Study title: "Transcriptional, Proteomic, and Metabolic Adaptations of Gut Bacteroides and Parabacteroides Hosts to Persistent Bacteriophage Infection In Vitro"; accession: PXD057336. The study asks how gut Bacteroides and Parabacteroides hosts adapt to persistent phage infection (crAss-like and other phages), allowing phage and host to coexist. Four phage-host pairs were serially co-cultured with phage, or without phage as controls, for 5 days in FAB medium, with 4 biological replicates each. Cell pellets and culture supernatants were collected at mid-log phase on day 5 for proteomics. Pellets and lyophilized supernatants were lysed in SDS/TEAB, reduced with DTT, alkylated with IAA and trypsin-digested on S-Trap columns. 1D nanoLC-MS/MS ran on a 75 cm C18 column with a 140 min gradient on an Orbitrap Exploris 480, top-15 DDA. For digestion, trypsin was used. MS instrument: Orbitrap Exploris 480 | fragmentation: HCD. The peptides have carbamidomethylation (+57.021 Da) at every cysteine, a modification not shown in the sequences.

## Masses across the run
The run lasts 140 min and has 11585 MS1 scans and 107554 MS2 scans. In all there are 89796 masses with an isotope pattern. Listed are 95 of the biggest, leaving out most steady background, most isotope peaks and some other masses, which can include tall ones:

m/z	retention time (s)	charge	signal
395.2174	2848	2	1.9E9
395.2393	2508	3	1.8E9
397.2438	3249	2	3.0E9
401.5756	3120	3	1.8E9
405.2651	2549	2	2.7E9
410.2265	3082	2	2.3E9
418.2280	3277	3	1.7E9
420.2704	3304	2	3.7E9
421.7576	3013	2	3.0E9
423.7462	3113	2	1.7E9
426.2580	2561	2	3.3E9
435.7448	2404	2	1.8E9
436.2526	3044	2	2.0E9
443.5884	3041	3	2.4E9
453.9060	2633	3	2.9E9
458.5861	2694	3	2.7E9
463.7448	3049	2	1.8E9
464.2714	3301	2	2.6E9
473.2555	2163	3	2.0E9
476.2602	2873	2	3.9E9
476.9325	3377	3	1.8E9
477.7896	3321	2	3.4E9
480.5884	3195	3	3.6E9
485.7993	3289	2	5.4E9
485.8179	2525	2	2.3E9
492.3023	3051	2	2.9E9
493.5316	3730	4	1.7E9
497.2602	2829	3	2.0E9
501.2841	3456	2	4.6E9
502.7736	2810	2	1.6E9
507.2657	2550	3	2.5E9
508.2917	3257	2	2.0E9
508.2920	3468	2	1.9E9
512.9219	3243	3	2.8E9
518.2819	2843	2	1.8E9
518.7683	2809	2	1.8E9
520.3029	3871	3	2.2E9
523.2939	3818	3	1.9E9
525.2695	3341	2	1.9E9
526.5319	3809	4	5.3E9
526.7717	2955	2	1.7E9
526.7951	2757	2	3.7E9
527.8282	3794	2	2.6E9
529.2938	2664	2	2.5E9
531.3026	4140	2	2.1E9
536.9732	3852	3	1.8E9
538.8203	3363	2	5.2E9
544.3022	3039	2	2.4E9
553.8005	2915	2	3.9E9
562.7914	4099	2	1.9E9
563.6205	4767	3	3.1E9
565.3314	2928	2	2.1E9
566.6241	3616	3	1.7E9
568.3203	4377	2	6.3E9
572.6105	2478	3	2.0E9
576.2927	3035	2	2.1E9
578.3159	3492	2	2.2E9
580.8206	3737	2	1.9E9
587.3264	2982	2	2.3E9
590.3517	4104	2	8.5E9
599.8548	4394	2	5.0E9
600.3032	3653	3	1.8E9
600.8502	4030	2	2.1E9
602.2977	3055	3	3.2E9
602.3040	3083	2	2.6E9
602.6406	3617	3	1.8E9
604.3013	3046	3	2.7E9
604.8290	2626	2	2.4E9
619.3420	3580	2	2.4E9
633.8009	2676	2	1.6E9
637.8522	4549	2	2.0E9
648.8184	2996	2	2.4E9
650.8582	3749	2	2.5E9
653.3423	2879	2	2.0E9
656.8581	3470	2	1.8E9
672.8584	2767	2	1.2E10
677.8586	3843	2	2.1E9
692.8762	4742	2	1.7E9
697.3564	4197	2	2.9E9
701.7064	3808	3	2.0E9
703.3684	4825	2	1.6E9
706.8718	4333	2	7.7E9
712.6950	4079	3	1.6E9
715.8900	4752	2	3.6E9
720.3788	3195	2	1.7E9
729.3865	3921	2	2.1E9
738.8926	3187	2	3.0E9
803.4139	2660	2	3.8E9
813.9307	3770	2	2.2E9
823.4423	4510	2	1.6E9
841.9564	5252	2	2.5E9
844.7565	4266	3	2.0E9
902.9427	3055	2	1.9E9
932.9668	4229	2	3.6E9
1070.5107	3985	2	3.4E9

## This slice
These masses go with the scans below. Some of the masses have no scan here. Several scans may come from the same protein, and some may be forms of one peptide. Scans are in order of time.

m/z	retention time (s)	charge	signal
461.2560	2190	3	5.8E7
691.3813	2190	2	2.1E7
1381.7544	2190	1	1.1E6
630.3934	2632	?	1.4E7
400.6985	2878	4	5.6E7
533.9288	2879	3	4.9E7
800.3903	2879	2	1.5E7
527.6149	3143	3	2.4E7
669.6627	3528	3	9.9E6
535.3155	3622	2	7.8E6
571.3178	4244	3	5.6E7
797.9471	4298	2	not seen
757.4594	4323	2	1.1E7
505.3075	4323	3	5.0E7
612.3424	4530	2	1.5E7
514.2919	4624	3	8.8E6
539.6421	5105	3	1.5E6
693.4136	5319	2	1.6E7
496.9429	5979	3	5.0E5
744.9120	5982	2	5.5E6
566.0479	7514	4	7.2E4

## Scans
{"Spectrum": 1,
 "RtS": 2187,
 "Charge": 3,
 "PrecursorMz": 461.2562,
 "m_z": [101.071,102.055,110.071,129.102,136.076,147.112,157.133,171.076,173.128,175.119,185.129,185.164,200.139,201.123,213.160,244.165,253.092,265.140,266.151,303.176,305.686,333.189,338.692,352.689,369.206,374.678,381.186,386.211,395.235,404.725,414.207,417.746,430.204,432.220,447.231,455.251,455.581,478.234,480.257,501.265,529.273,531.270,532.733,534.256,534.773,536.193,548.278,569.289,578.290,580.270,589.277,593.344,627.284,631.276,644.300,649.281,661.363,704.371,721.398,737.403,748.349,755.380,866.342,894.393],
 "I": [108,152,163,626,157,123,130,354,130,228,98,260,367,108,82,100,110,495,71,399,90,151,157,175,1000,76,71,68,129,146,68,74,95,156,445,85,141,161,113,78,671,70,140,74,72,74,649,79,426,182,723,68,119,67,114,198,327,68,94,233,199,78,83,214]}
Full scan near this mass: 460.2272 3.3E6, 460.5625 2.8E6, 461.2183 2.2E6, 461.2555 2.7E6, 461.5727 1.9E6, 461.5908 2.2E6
Labelled peaks: 175.119 y1 +R, 333.189 y3 +TG, 447.231 y4 +N, 548.278 y5 +T, 661.363 y6 +L, 480.257 b4, 593.344 b5 +I, 721.398 b6 +Q, 417.746 b7++ +L, 430.204 y4-NH3, 386.211 y7-H2O++, 569.289 y10-NH3++, 704.371 b6-NH3, 352.689 b6-NH3++, 455.251 parent-H2O+++, 455.581 parent-NH3+++, 381.186 int. KHD, 101.071 imm(Q), 110.071 imm(H)
Match: VKHDIQLTNTGR
Estimated confidence: 99%
Source protein: HYDIN/VesB/CFA65-like Ig-like domain-containing protein (BILFYP9_03264, A0A6N2WAF2, Bacteroides intestinalis)

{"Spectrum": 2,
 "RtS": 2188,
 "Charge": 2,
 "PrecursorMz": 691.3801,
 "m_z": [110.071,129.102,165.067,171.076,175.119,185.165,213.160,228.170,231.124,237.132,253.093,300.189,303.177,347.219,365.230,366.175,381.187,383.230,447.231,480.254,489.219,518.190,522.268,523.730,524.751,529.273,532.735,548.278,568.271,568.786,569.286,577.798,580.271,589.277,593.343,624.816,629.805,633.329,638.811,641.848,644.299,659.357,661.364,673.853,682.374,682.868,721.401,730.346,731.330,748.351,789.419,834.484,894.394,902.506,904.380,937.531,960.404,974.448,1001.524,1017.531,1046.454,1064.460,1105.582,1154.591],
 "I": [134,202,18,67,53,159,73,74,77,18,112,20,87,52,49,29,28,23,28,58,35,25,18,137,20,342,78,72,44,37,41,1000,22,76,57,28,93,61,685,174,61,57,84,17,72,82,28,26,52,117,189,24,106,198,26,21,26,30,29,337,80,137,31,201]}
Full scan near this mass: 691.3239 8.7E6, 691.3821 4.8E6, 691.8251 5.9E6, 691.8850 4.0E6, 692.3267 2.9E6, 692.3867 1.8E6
Same neutral mass as scan 1, at another charge and at about the same time. The peaks in common include that scan's b4, b5, b6, y1, y4, y5 and y6.
Labelled peaks: 175.119 y1 +R, 447.231 y4 +NTG, 548.278 y5 +T, 661.364 y6 +L, 789.419 y7 +Q, 902.506 y8 +I, 1017.531 y9 +D, 1154.591 y10 +H, 577.798 y10++, 641.848 y11++ +K, 228.170 b2 +VK, 365.230 b3 +H, 480.254 b4 +D, 593.343 b5 +I, 721.401 b6 +Q, 834.484 b7 +L, 569.286 y10-NH3++, 633.329 y11-NH3++, 347.219 b3-H2O, 682.374 parent-H2O++, 682.868 parent-NH3++, 253.093 int. HD, 366.175 int. HDI, 381.187 int. KHD, 110.071 imm(H)
Match: VKHDIQLTNTGR
Estimated confidence: 99%
Source protein: HYDIN/VesB/CFA65-like Ig-like domain-containing protein (BILFYP9_03264, A0A6N2WAF2, Bacteroides intestinalis)

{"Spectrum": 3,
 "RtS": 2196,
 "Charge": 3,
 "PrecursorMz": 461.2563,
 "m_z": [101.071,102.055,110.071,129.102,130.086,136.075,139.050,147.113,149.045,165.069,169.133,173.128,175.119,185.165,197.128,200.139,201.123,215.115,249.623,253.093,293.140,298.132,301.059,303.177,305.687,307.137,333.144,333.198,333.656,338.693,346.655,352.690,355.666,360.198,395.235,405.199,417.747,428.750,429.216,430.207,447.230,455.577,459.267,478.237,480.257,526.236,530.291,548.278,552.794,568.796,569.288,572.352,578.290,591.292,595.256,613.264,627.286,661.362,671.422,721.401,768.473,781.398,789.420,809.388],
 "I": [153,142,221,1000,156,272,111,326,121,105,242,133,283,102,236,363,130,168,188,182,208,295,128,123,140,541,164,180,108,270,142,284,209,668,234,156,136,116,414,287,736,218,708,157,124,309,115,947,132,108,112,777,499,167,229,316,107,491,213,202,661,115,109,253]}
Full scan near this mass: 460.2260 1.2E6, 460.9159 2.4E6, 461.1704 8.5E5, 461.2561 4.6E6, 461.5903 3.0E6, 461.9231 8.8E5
The same precursor as scan 1 and at about the same time. Shared peaks include that scan's b4, b6, b7++, y1, y4, y5 and y6.
Labelled peaks: 175.119 y1 +R, 447.230 y4 +NTG, 548.278 y5 +T, 661.362 y6 +L, 789.420 y7 +Q, 480.257 b4, 721.401 b6 +IQ, 417.747 b7++ +L, 215.115 y2-NH3, 429.216 y4-H2O, 430.207 y4-NH3, 568.796 y10-H2O++, 569.288 y10-NH3++, 352.690 b6-NH3++, 459.267 b8-H2O++, 455.577 parent-NH3+++, 101.071 imm(Q), 110.071 imm(H)
Match: VKHDIQLTNTGR
Estimated confidence: 99%
Source protein: HYDIN/VesB/CFA65-like Ig-like domain-containing protein (BILFYP9_03264, A0A6N2WAF2, Bacteroides intestinalis)

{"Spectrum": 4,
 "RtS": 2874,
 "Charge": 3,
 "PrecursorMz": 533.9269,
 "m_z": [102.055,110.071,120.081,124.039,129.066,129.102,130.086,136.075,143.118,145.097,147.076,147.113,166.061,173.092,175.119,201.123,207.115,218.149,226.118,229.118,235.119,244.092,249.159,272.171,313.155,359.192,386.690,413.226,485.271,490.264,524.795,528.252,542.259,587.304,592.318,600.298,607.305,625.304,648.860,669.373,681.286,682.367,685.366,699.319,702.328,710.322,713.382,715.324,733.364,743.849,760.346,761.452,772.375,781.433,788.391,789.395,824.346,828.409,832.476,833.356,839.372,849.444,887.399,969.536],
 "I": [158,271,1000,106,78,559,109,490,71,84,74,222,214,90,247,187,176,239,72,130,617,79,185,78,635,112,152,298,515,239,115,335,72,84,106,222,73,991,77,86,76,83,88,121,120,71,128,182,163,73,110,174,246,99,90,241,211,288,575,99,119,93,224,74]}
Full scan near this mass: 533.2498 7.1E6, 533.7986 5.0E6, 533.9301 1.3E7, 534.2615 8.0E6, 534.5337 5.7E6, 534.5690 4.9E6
Labelled peaks: 175.119 y1 +R, 413.226 y3 +TH, 207.115 y3++, 528.252 y4 +D, 625.304 y5 +P, 313.155 y5++, 772.375 y6 +F, 386.690 y6++, 887.399 y7 +D, 743.849 y12++, 229.118 b2 +ID, 600.298 b5 +KNE, 713.382 b6 +I, 828.409 b7 +D, 201.123 a2, 244.092 int. NE, 485.271 int. KNEI, 102.055 imm(E), 110.071 imm(H), 120.081 imm(F)
Match: IDKNEIDFPDTHR
Estimated confidence: 99%
Source protein: HYDIN/VesB/CFA65-like Ig-like domain-containing protein (BILFYP9_03264, A0A6N2WAF2, Bacteroides intestinalis)

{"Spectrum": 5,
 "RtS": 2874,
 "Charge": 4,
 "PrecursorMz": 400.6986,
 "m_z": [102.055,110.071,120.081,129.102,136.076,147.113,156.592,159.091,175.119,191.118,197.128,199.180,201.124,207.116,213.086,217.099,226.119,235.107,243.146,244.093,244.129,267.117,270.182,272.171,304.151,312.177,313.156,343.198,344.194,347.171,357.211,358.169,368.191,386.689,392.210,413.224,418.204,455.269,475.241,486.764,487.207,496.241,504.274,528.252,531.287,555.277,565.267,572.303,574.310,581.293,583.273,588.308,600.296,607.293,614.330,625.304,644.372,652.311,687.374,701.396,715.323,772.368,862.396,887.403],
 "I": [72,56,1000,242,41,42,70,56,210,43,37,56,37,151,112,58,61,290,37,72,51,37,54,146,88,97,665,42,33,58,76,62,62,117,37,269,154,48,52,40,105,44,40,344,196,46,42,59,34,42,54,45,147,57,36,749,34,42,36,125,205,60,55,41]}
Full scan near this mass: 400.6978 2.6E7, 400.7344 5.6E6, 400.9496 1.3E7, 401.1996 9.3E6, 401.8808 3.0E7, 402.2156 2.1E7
Same neutral mass as scan 4, at another charge and at about the same time. The peaks in common include scan 4's y3, y3++, y4, y5, y5++, y6, y6++ and y7.
Labelled peaks: 175.119 y1 +R, 312.177 y2 +H, 156.592 y2++, 413.224 y3 +T, 207.116 y3++, 528.252 y4 +D, 625.304 y5 +P, 313.156 y5++, 772.368 y6 +F, 386.689 y6++, 887.403 y7 +D, 565.267 y9++ +EI, 357.211 b3 +IDK, 600.296 b5 +NE, 607.293 y5-H2O, 304.151 y5-H2O++, 583.273 b5-NH3, 201.124 a2, 572.303 a5, 213.086 int. PD, 243.146 int. KN, 244.093 int. NE, 244.129 int. DK, 358.169 int. DKN, 102.055 imm(E), 110.071 imm(H), 120.081 imm(F)
Match: IDKNEIDFPDTHR
Estimated confidence: 99%
Source protein: HYDIN/VesB/CFA65-like Ig-like domain-containing protein (BILFYP9_03264, A0A6N2WAF2, Bacteroides intestinalis)
Probable second peptide in the scan: VGILAGDR (2+, m/z 400.73): 270.182 b3, 418.204 y4, 531.287 y5, 644.372 y6, 701.396 y7

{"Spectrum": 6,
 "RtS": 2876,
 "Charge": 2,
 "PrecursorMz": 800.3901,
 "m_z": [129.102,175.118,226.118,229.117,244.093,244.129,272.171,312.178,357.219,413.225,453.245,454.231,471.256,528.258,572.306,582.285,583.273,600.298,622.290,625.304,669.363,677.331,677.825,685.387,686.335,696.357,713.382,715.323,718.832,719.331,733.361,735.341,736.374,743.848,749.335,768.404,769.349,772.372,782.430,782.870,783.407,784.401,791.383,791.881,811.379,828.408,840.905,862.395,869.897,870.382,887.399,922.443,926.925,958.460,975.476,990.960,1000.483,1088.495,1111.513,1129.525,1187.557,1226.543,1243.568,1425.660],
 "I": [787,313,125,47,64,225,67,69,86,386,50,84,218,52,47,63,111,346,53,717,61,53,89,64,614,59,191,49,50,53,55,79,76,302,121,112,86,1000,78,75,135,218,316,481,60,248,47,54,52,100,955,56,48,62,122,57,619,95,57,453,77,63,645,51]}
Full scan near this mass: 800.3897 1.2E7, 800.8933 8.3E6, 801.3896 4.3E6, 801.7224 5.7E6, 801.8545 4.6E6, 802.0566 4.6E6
Same neutral mass as scan 5, at another charge and at about the same time. Recurring here: scan 5's b5, y1, y2, y3, y5, y6 and y7.
Labelled peaks: 175.118 y1 +R, 312.178 y2 +H, 413.225 y3 +T, 625.304 y5 +PD, 772.372 y6 +F, 887.399 y7 +D, 1000.483 y8 +I, 1129.525 y9 +E, 1243.568 y10 +N, 622.290 y10++, 686.335 y11++ +K, 743.848 y12++ +D, 229.117 b2 +ID, 471.256 b4 +KN, 600.298 b5 +E, 713.382 b6 +I, 828.408 b7 +D, 975.476 b8 +F, 1187.557 b10 +PD, 1425.660 b12 +TH, 1111.513 y9-H2O, 1226.543 y10-NH3, 677.331 y11-H2O++, 677.825 y11-NH3++, 735.341 y12-NH3++, 453.245 b4-H2O, 454.231 b4-NH3, 582.285 b5-H2O, 583.273 b5-NH3, 696.357 b6-NH3, 811.379 b7-NH3, 572.306 a5, 685.387 a6, 791.383 parent-H2O++, 791.881 parent-NH3++, 244.093 int. NE, 244.129 int. DK
Match: IDKNEIDFPDTHR
Estimated confidence: 99%
Source protein: HYDIN/VesB/CFA65-like Ig-like domain-containing protein (BILFYP9_03264, A0A6N2WAF2, Bacteroides intestinalis)

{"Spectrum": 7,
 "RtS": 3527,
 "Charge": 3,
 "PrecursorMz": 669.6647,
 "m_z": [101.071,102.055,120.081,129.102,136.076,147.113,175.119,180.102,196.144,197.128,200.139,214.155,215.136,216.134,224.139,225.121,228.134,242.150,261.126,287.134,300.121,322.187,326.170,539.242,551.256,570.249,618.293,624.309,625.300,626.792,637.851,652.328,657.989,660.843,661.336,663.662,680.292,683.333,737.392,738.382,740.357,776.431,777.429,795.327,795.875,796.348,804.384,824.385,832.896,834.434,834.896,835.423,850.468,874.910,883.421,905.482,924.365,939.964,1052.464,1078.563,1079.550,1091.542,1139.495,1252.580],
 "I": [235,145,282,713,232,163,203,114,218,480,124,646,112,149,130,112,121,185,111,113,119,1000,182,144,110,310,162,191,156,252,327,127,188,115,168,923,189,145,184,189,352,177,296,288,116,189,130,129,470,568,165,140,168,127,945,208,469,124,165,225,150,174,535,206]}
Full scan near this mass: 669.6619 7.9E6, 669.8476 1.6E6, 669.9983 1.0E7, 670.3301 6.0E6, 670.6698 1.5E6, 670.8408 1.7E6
Labelled peaks: 175.119 y1 +R, 322.187 y2 +F, 551.256 y4 +ND, 795.327 y6 +DE, 924.365 y7 +E, 1052.464 y8 +K, 1139.495 y9 +S, 570.249 y9++, 1252.580 y10 +L, 626.792 y10++, 683.333 y11++ +L, 740.357 y12++ +N, 804.384 y13++ +Q, 832.896 y14++ +G, 883.421 y15++ +T, 939.964 y16++ +L, 242.150 b2 +QL, 795.875 y13-NH3++, 824.385 y14-NH3++, 874.910 y15-NH3++, 224.139 b2-H2O, 225.121 b2-NH3, 326.170 b3-NH3, 624.309 b6-H2O, 737.392 b7-H2O, 738.382 b7-NH3, 834.896 b15-NH3++, 101.071 a1, 214.155 a2, 663.662 parent-H2O+++, 200.139 int. NL-CO, 216.134 int. SK, 228.134 int. NL, 287.134 int. TGQ, 102.055 imm(E), 120.081 imm(F)
Match: QLTGQNLLSKEDENDFR
Estimated confidence: 99%
Source protein: Uncharacterized protein (BILFYP9_03773, A0A6N2WTI4, Bacteroides intestinalis)

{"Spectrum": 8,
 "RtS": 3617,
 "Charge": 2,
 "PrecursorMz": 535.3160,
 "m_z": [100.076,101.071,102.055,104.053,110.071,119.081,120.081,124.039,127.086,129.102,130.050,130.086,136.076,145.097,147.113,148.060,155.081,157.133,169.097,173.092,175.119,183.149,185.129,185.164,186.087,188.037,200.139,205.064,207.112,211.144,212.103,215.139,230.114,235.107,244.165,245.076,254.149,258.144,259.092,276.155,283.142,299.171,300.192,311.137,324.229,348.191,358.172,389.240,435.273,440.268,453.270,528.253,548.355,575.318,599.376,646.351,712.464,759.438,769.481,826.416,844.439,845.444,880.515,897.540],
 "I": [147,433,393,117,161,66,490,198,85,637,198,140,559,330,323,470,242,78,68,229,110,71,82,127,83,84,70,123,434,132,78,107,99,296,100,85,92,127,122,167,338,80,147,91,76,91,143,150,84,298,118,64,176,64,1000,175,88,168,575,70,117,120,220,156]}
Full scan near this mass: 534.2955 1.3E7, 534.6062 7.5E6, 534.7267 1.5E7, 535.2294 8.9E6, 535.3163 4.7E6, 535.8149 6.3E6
Labelled peaks: 147.113 y1 +K, 276.155 y2 +E, 389.240 y3 +I, 599.376 y5 +PL, 300.192 y5++, 712.464 y6 +I, 769.481 y7 +G, 897.540 y8 +Q, 173.092 b2 +AT, 358.172 b4 +QG, 129.102 y1-H2O, 130.086 y1-NH3, 258.144 y2-H2O, 880.515 y8-NH3, 440.268 y8-H2O++, 155.081 b2-H2O, 283.142 b3-H2O, 145.097 a2, 299.171 int. QGI, 324.229 int. IPL, 453.270 int. PLIE, 101.071 imm(Q), 102.055 imm(E)
Match: ATQGIPLIEK
Estimated confidence: 99%
Source protein: Uncharacterized protein (BILFYP9_03773, A0A6N2WTI4, Bacteroides intestinalis)

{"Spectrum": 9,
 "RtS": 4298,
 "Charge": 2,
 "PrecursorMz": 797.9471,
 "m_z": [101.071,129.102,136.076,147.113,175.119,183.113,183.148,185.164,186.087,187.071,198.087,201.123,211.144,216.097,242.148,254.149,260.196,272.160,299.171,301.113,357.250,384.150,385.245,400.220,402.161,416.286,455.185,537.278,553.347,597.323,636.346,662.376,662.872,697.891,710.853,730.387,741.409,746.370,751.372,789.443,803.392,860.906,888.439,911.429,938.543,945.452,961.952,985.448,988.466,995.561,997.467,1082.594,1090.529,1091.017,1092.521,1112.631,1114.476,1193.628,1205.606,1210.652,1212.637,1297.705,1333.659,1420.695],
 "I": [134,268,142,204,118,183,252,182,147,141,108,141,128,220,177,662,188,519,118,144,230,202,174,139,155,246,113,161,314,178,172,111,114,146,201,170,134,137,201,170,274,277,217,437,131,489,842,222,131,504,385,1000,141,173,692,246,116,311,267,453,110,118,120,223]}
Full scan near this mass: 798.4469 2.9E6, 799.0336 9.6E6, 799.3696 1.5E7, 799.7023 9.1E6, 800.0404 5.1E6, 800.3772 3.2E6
Labelled peaks: 147.113 y1 +K, 938.543 y8, 1082.594 y10 +GS, 1210.652 y11 +Q, 662.376 y12++ +L, 697.891 y13++ +A, 741.409 y14++ +S, 201.123 b2 +IS, 272.160 b3 +A, 385.245 b4 +L, 129.102 y1-H2O, 1193.628 y11-NH3, 597.323 y11-NH3++, 183.113 b2-H2O, 254.149 b3-H2O, 357.250 a4, 789.443 parent-NH3++, 299.171 int. LQG, 400.220 int. SALQ, 101.071 imm(Q)
Match: ISALQGSFKGVFVNK
Estimated confidence: 95%
Source protein: Uncharacterized protein (BILFYP9_03773, A0A6N2WTI4, Bacteroides intestinalis)

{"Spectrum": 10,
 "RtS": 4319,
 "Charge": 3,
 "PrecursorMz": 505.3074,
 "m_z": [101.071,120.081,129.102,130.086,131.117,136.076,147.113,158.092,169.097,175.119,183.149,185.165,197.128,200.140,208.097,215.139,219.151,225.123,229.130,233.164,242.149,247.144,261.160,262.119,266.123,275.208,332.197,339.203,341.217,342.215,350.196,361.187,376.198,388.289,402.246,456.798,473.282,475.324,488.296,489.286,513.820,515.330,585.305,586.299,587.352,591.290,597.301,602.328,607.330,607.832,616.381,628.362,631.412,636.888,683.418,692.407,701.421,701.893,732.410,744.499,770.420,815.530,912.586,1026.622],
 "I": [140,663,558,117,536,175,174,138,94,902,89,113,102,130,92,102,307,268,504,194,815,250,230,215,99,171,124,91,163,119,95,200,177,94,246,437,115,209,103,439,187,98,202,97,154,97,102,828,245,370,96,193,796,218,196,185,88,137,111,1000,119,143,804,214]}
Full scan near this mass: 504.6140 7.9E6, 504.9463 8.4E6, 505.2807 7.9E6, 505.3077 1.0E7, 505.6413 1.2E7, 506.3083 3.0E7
Labelled peaks: 147.113 y1 +K, 275.208 y2 +K, 388.289 y3 +L, 475.324 y4 +S, 631.412 y6 +GV, 744.499 y7 +L, 815.530 y8 +A, 912.586 y9 +P, 456.798 y9++, 1026.622 y10 +N, 513.820 y10++, 587.352 y11++ +F, 636.888 y12++ +V, 242.149 b2 +LQ, 341.217 b3 +V, 602.328 b5 +FN, 770.420 b7 +PA, 129.102 y1-H2O, 130.086 y1-NH3, 628.362 y12-NH3++, 692.407 y13-NH3++, 225.123 b2-NH3, 585.305 b5-NH3, 169.097 int. PA, 219.151 int. VF-CO, 247.144 int. VF, 262.119 int. FN, 339.203 int. PALG, 361.187 int. VFN, 101.071 imm(Q), 120.081 imm(F)
Match: LQVFNPALGVSLKK
Estimated confidence: 99%
Source protein: HYDIN/VesB/CFA65-like Ig-like domain-containing protein (BILFYP9_03264, A0A6N2WAF2, Bacteroides intestinalis)

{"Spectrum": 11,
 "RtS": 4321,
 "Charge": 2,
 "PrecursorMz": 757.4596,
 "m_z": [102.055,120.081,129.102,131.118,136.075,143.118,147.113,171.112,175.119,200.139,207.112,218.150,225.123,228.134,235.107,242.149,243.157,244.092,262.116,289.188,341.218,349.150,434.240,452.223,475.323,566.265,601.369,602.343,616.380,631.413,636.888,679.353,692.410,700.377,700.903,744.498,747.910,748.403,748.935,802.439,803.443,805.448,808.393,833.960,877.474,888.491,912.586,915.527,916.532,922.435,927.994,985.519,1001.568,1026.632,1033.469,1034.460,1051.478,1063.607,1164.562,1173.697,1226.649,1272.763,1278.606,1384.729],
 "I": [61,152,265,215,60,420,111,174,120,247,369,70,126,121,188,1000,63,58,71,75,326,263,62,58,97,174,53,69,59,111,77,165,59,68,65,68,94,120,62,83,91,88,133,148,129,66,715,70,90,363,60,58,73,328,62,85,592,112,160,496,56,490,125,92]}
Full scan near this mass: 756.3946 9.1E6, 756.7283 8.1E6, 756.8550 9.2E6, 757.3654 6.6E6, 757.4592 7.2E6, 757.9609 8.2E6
The same neutral mass as scan 10, in a different charge state and at about the same time. Recurring here: that scan's b3, y1, y4, y6, y7, y9, y10 and y12++.
Labelled peaks: 147.113 y1 +K, 475.323 y4 +SLK, 631.413 y6 +GV, 744.498 y7 +L, 912.586 y9 +PA, 1026.632 y10 +N, 1173.697 y11 +F, 1272.763 y12 +V, 636.888 y12++, 242.149 b2 +LQ, 341.218 b3 +V, 129.102 y1-H2O, 225.123 b2-NH3, 120.081 imm(F)
Match: LQVFNPALGVSLKK
Estimated confidence: 99%
Source protein: HYDIN/VesB/CFA65-like Ig-like domain-containing protein (BILFYP9_03264, A0A6N2WAF2, Bacteroides intestinalis)
Probable second peptide in the scan: SFNIENEINNYR (2+, m/z 756.86): 175.119 y1, 235.107 b2, 349.150 b3, 452.223 y3, 566.265 y4, 679.353 y5, 808.393 y6, 922.435 y7, 1051.478 y8, 1164.562 y9, 1278.606 y10

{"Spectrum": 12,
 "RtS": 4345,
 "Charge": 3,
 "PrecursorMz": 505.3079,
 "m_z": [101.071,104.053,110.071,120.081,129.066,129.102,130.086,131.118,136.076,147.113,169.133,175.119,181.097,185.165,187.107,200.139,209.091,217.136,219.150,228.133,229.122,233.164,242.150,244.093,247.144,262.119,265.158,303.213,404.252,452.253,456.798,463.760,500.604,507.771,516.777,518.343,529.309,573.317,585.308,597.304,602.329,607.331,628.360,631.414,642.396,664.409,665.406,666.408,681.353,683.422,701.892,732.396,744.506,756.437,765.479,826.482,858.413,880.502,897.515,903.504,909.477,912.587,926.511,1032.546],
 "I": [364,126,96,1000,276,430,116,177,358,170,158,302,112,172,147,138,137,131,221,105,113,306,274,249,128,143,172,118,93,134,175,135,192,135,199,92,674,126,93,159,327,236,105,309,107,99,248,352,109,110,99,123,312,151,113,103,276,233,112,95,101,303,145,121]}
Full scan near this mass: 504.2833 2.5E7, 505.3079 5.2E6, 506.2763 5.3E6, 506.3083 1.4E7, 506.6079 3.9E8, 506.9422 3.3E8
The same precursor as scan 10 and at about the same time. The peaks in common include that scan's b2, b5, y1, y6, y9 and y9++.
Labelled peaks: 147.113 y1 +K, 631.414 y6, 912.587 y9 +PAL, 456.798 y9++, 242.150 b2 +LQ, 602.329 b5 +VFN, 129.102 y1-H2O, 130.086 y1-NH3, 585.308 b5-NH3, 101.071 imm(Q), 120.081 imm(F)
Match: LQVFNPALGVSLKK
Estimated confidence: 90%
Source protein: HYDIN/VesB/CFA65-like Ig-like domain-containing protein (BILFYP9_03264, A0A6N2WAF2, Bacteroides intestinalis)

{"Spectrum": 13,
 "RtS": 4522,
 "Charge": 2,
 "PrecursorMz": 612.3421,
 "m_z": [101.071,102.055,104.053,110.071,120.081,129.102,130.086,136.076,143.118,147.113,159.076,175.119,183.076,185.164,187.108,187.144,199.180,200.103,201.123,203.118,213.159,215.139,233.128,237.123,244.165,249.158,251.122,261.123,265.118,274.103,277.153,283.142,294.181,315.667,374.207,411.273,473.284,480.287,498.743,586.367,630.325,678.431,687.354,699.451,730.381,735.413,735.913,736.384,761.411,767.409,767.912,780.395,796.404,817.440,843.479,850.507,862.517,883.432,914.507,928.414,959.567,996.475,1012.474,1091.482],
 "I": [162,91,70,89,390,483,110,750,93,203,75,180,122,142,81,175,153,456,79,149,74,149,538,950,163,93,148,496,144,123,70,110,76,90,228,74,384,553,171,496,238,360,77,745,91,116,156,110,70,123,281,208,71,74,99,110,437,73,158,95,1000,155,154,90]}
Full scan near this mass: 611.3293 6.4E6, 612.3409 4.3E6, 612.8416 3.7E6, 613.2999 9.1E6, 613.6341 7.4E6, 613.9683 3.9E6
Labelled peaks: 175.119 y1 +R, 473.284 y4 +GQI, 586.367 y5 +I, 699.451 y6 +L, 862.517 y7 +Y, 959.567 y8 +P, 480.287 y8++, 265.118 b2 +TY, 237.123 a2, 374.207 int. PYL, 101.071 imm(Q), 136.076 imm(Y)
Match: TYPYLIGQIR
Estimated confidence: 99%
Source protein: HYDIN/VesB/CFA65-like Ig-like domain-containing protein (BILFYP9_03264, A0A6N2WAF2, Bacteroides intestinalis)

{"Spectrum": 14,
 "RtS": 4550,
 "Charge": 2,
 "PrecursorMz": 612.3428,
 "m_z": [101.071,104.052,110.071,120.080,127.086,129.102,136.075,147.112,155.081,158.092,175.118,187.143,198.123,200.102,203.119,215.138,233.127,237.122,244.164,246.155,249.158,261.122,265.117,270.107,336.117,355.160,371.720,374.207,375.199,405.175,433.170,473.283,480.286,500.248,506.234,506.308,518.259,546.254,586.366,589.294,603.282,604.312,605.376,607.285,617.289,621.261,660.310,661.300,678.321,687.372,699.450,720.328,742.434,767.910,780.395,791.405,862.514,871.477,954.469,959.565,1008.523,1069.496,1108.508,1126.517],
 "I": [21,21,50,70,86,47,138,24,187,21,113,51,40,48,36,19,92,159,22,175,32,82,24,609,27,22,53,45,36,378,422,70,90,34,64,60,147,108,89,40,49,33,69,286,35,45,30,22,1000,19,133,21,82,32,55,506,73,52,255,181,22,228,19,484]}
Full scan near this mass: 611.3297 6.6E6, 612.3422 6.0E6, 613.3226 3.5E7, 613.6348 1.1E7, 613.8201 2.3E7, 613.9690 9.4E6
The same precursor as scan 13 and at about the same time. Shared peaks include that scan's b2, y1, y4, y5, y6, y7, y8 and y8++.
Labelled peaks: 175.118 y1 +R, 473.283 y4 +GQI, 586.366 y5 +I, 699.450 y6 +L, 862.514 y7 +Y, 959.565 y8 +P, 480.286 y8++, 265.117 b2 +TY, 158.092 y1-NH3, 237.122 a2, 101.071 imm(Q), 136.075 imm(Y)
Match: TYPYLIGQIR
Estimated confidence: 90%
Source protein: HYDIN/VesB/CFA65-like Ig-like domain-containing protein (BILFYP9_03264, A0A6N2WAF2, Bacteroides intestinalis)

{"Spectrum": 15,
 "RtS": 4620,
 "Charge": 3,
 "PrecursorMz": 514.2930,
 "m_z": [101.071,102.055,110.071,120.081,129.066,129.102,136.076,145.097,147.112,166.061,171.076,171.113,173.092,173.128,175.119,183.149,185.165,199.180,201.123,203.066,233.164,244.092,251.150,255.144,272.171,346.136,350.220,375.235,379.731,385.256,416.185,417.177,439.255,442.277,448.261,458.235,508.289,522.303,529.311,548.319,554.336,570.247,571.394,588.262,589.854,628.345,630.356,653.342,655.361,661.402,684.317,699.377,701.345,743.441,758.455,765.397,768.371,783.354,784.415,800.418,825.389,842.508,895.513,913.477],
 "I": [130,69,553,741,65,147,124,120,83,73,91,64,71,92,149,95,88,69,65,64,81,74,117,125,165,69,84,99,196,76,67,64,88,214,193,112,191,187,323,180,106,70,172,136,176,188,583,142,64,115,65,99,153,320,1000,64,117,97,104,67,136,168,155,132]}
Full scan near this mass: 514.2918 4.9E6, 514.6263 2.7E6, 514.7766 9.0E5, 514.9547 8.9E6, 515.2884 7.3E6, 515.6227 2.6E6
Labelled peaks: 175.119 y1 +R, 272.171 y2 +P, 385.256 y3 +L, 548.319 y4 +Y, 661.402 y5 +L, 758.455 y6 +P, 379.731 y6++, 895.513 y7 +H, 448.261 y7++, 554.336 y9++ +VI, 589.854 y10++ +A, 255.144 y2-NH3, 346.136 b3-NH3, 417.177 b4-NH3, 628.345 b6-H2O, 765.397 b7-H2O, 101.071 a1, 508.289 parent-H2O+++, 171.113 int. AV, 251.150 int. IH, 350.220 int. VIH, 110.071 imm(H), 120.081 imm(F), 136.076 imm(Y)
Match: QSFAVIHPLYLPR
Estimated confidence: 99%
Source protein: Uncharacterized protein (BILFYP9_03773, A0A6N2WTI4, Bacteroides intestinalis)
Probable second peptide in the scan: TANSDVIVITSGIPR (3+, m/z 514.95): 173.092 b2, 442.277 y4, 529.311 y5, 588.262 b6, 630.356 y6, 701.345 b7, 743.441 y7, 800.418 b8, 842.508 y8

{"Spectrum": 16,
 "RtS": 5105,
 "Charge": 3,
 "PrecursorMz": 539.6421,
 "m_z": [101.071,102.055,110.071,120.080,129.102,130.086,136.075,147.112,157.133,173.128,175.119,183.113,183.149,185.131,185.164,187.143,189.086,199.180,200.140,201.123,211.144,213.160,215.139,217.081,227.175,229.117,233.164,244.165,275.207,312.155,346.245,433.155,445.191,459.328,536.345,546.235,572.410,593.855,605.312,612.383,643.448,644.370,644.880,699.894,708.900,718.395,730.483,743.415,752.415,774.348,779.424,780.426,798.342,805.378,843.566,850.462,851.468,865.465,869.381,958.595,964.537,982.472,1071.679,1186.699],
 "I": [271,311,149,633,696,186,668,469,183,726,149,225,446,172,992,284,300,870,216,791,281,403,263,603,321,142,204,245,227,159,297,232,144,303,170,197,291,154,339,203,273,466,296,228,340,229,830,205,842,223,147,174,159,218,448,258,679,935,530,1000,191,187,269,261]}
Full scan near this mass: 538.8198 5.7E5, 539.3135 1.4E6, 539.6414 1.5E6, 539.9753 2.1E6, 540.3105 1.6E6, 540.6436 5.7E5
Labelled peaks: 147.112 y1 +K, 275.207 y2 +K, 346.245 y3 +A, 459.328 y4 +L, 572.410 y5 +L, 643.448 y6 +A, 730.483 y7 +S, 843.566 y8 +L, 958.595 y9 +D, 1071.679 y10 +I, 536.345 y10++, 1186.699 y11 +D, 593.855 y11++, 644.370 y12++ +T, 708.900 y13++ +E, 752.415 y14++ +S, 201.123 b2 +LS, 546.235 b5 +ETD, 774.348 b7 +ID, 129.102 y1-H2O, 130.086 y1-NH3, 699.894 y13-H2O++, 743.415 y14-H2O++, 183.113 b2-H2O, 312.155 b3-H2O, 173.128 a2, 189.086 int. SE-CO, 199.180 int. LL-CO, 200.140 int. AK, 217.081 int. SE, 227.175 int. LL, 229.117 int. DI, 433.155 int. SETD, 445.191 int. TDID, 102.055 imm(E)
Match: LSETDIDLSALLAKK
Estimated confidence: 99%
Source protein: HYDIN/VesB/CFA65-like Ig-like domain-containing protein (BILFYP9_03264, A0A6N2WAF2, Bacteroides intestinalis)

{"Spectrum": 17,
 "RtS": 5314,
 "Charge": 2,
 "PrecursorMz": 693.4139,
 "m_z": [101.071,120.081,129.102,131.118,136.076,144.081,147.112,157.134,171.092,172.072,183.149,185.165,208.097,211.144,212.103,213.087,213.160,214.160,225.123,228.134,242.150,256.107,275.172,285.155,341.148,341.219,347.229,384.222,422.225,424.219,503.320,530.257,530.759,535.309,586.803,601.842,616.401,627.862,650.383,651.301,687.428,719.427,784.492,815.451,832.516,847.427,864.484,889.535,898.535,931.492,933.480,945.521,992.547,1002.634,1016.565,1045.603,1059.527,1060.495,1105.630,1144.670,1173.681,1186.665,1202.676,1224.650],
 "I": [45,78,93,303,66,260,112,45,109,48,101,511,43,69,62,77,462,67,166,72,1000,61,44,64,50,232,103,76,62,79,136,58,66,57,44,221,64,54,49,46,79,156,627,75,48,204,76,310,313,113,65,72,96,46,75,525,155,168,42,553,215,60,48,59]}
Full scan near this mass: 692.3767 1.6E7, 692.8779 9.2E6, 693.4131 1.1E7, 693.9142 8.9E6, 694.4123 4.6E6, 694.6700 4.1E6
Against scan 10, the neutral mass is about 128.09 Da lighter. Shared peaks include that scan's b2, b3 and y1. Shifted by that mass: that scan's y4 to 347.229 (y3 here), y6 to 503.320 (y5 here), y7 to 616.401 (y6 here), y9 to 784.492 (y8 here), y10 to 898.535 (y9 here).
Labelled peaks: 147.112 y1 +K, 347.229 y3 +SL, 503.320 y5 +GV, 616.401 y6 +L, 784.492 y8 +PA, 898.535 y9 +N, 1045.603 y10 +F, 1144.670 y11 +V, 242.150 b2 +LQ, 341.219 b3 +V, 129.102 y1-H2O, 627.862 y12-H2O++, 225.123 b2-NH3, 212.103 int. NP, 228.134 int. QV, 101.071 imm(Q), 120.081 imm(F)
Match: LQVFNPALGVSLK
Estimated confidence: 99%
Source protein: HYDIN/VesB/CFA65-like Ig-like domain-containing protein (BILFYP9_03264, A0A6N2WAF2, Bacteroides intestinalis)
Probable second peptide in the scan: VINGLGIAIISTSK (2+, m/z 693.42): 213.160 b2, 384.222 b4, 422.225 y4, 535.309 y5, 719.427 y7, 832.516 y8, 889.535 y9, 1173.681 y12

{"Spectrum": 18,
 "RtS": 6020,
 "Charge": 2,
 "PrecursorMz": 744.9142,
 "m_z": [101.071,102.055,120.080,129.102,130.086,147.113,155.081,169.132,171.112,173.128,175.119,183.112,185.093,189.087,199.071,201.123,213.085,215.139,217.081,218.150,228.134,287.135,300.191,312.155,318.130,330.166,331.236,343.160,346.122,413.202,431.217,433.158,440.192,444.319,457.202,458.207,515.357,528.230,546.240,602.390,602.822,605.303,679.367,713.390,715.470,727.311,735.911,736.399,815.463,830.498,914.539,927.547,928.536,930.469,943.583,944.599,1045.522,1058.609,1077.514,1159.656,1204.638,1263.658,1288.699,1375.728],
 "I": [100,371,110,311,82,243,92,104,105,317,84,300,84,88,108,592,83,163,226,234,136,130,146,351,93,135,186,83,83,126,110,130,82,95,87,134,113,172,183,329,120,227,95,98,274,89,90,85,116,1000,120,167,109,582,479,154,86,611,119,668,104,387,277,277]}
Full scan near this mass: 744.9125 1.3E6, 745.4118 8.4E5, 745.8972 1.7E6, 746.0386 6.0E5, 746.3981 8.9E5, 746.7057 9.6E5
Against scan 16, this peptide measures about 128.09 Da lighter. Shared peaks include scan 16's b2, b5 and y1. Moved by the same mass: scan 16's y3 to 218.150 (y2 here), y4 to 331.236 (y3 here), y5 to 444.319 (y4 here), y6 to 515.357 (y5 here), y7 to 602.390 (y6 here).
Labelled peaks: 147.113 y1 +K, 218.150 y2 +A, 331.236 y3 +L, 444.319 y4 +L, 515.357 y5 +A, 602.390 y6 +S, 715.470 y7 +L, 830.498 y8 +D, 943.583 y9 +I, 1058.609 y10 +D, 1159.656 y11 +T, 1288.699 y12 +E, 1375.728 y13 +S, 201.123 b2 +LS, 330.166 b3 +E, 431.217 b4 +T, 546.240 b5 +D, 129.102 y1-H2O, 130.086 y1-NH3, 679.367 y13-H2O++, 183.112 b2-H2O, 312.155 b3-H2O, 413.202 b4-H2O, 528.230 b5-H2O, 173.128 a2, 735.911 parent-H2O++, 736.399 parent-NH3++, 189.087 int. SE-CO, 199.071 int. SE-H2O, 217.081 int. SE, 318.130 int. SET, 346.122 int. ETD, 433.158 int. SETD, 102.055 imm(E)
Match: LSETDIDLSALLAK
Estimated confidence: 99%
Source protein: HYDIN/VesB/CFA65-like Ig-like domain-containing protein (BILFYP9_03264, A0A6N2WAF2, Bacteroides intestinalis)

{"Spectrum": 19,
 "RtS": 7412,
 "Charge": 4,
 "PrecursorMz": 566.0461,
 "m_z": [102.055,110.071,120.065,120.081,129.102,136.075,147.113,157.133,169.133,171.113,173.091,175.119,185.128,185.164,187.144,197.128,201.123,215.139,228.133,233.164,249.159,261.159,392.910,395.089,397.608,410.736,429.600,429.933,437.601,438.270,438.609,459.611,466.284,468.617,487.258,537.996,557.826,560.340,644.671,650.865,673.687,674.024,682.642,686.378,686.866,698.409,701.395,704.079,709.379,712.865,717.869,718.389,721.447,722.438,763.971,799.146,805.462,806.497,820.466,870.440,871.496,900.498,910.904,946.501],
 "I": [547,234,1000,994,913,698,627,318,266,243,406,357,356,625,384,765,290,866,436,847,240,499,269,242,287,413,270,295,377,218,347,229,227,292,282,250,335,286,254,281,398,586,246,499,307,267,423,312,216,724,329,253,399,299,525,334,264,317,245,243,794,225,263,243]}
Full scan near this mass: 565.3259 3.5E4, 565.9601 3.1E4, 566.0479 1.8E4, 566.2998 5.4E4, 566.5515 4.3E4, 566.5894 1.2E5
Labelled peaks: no ion series assigned
Match: unassigned

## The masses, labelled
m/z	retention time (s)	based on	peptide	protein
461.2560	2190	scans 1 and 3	VKHDIQLTNTGR	HYDIN/VesB/CFA65-like Ig-like domain-containing protein (A0A6N2WAF2)
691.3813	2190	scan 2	VKHDIQLTNTGR	HYDIN/VesB/CFA65-like Ig-like domain-containing protein (A0A6N2WAF2)
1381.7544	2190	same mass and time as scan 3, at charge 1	VKHDIQLTNTGR	HYDIN/VesB/CFA65-like Ig-like domain-containing protein (A0A6N2WAF2)
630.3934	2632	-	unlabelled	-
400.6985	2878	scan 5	IDKNEIDFPDTHR	HYDIN/VesB/CFA65-like Ig-like domain-containing protein (A0A6N2WAF2)
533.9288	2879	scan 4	IDKNEIDFPDTHR	HYDIN/VesB/CFA65-like Ig-like domain-containing protein (A0A6N2WAF2)
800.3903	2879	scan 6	IDKNEIDFPDTHR	HYDIN/VesB/CFA65-like Ig-like domain-containing protein (A0A6N2WAF2)
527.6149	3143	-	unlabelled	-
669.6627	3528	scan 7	QLTGQNLLSKEDENDFR	Uncharacterized protein (A0A6N2WTI4)
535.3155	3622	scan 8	ATQGIPLIEK	Uncharacterized protein (A0A6N2WTI4)
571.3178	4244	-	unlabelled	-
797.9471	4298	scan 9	ISALQGSFKGVFVNK	Uncharacterized protein (A0A6N2WTI4)
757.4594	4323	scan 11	LQVFNPALGVSLKK	HYDIN/VesB/CFA65-like Ig-like domain-containing protein (A0A6N2WAF2)
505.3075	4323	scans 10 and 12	LQVFNPALGVSLKK	HYDIN/VesB/CFA65-like Ig-like domain-containing protein (A0A6N2WAF2)
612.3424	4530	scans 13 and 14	TYPYLIGQIR	HYDIN/VesB/CFA65-like Ig-like domain-containing protein (A0A6N2WAF2)
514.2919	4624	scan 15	QSFAVIHPLYLPR	Uncharacterized protein (A0A6N2WTI4)
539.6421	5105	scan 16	LSETDIDLSALLAKK	HYDIN/VesB/CFA65-like Ig-like domain-containing protein (A0A6N2WAF2)
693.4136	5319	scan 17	LQVFNPALGVSLK	HYDIN/VesB/CFA65-like Ig-like domain-containing protein (A0A6N2WAF2)
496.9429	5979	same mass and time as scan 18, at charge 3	LSETDIDLSALLAK	HYDIN/VesB/CFA65-like Ig-like domain-containing protein (A0A6N2WAF2)
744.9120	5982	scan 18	LSETDIDLSALLAK	HYDIN/VesB/CFA65-like Ig-like domain-containing protein (A0A6N2WAF2)
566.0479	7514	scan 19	unlabelled	-

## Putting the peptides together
- Scans 1, 2, 3, 4, 5, 6, 10, 11, 12, 13, 14, 16, 17 and 18: 7 peptides of HYDIN/VesB/CFA65-like Ig-like domain-containing protein (BILFYP9_03264, A0A6N2WAF2, Bacteroides intestinalis). These scans cover residues 130-152, 259-273, 276-287 and 295-308 of its 357 residues.
- Scans 7, 8, 9 and 15: 4 peptides of Uncharacterized protein (BILFYP9_03773, A0A6N2WTI4, Bacteroides intestinalis). These scans cover residues 306-320, 373-382 and 543-572 of its 639 residues.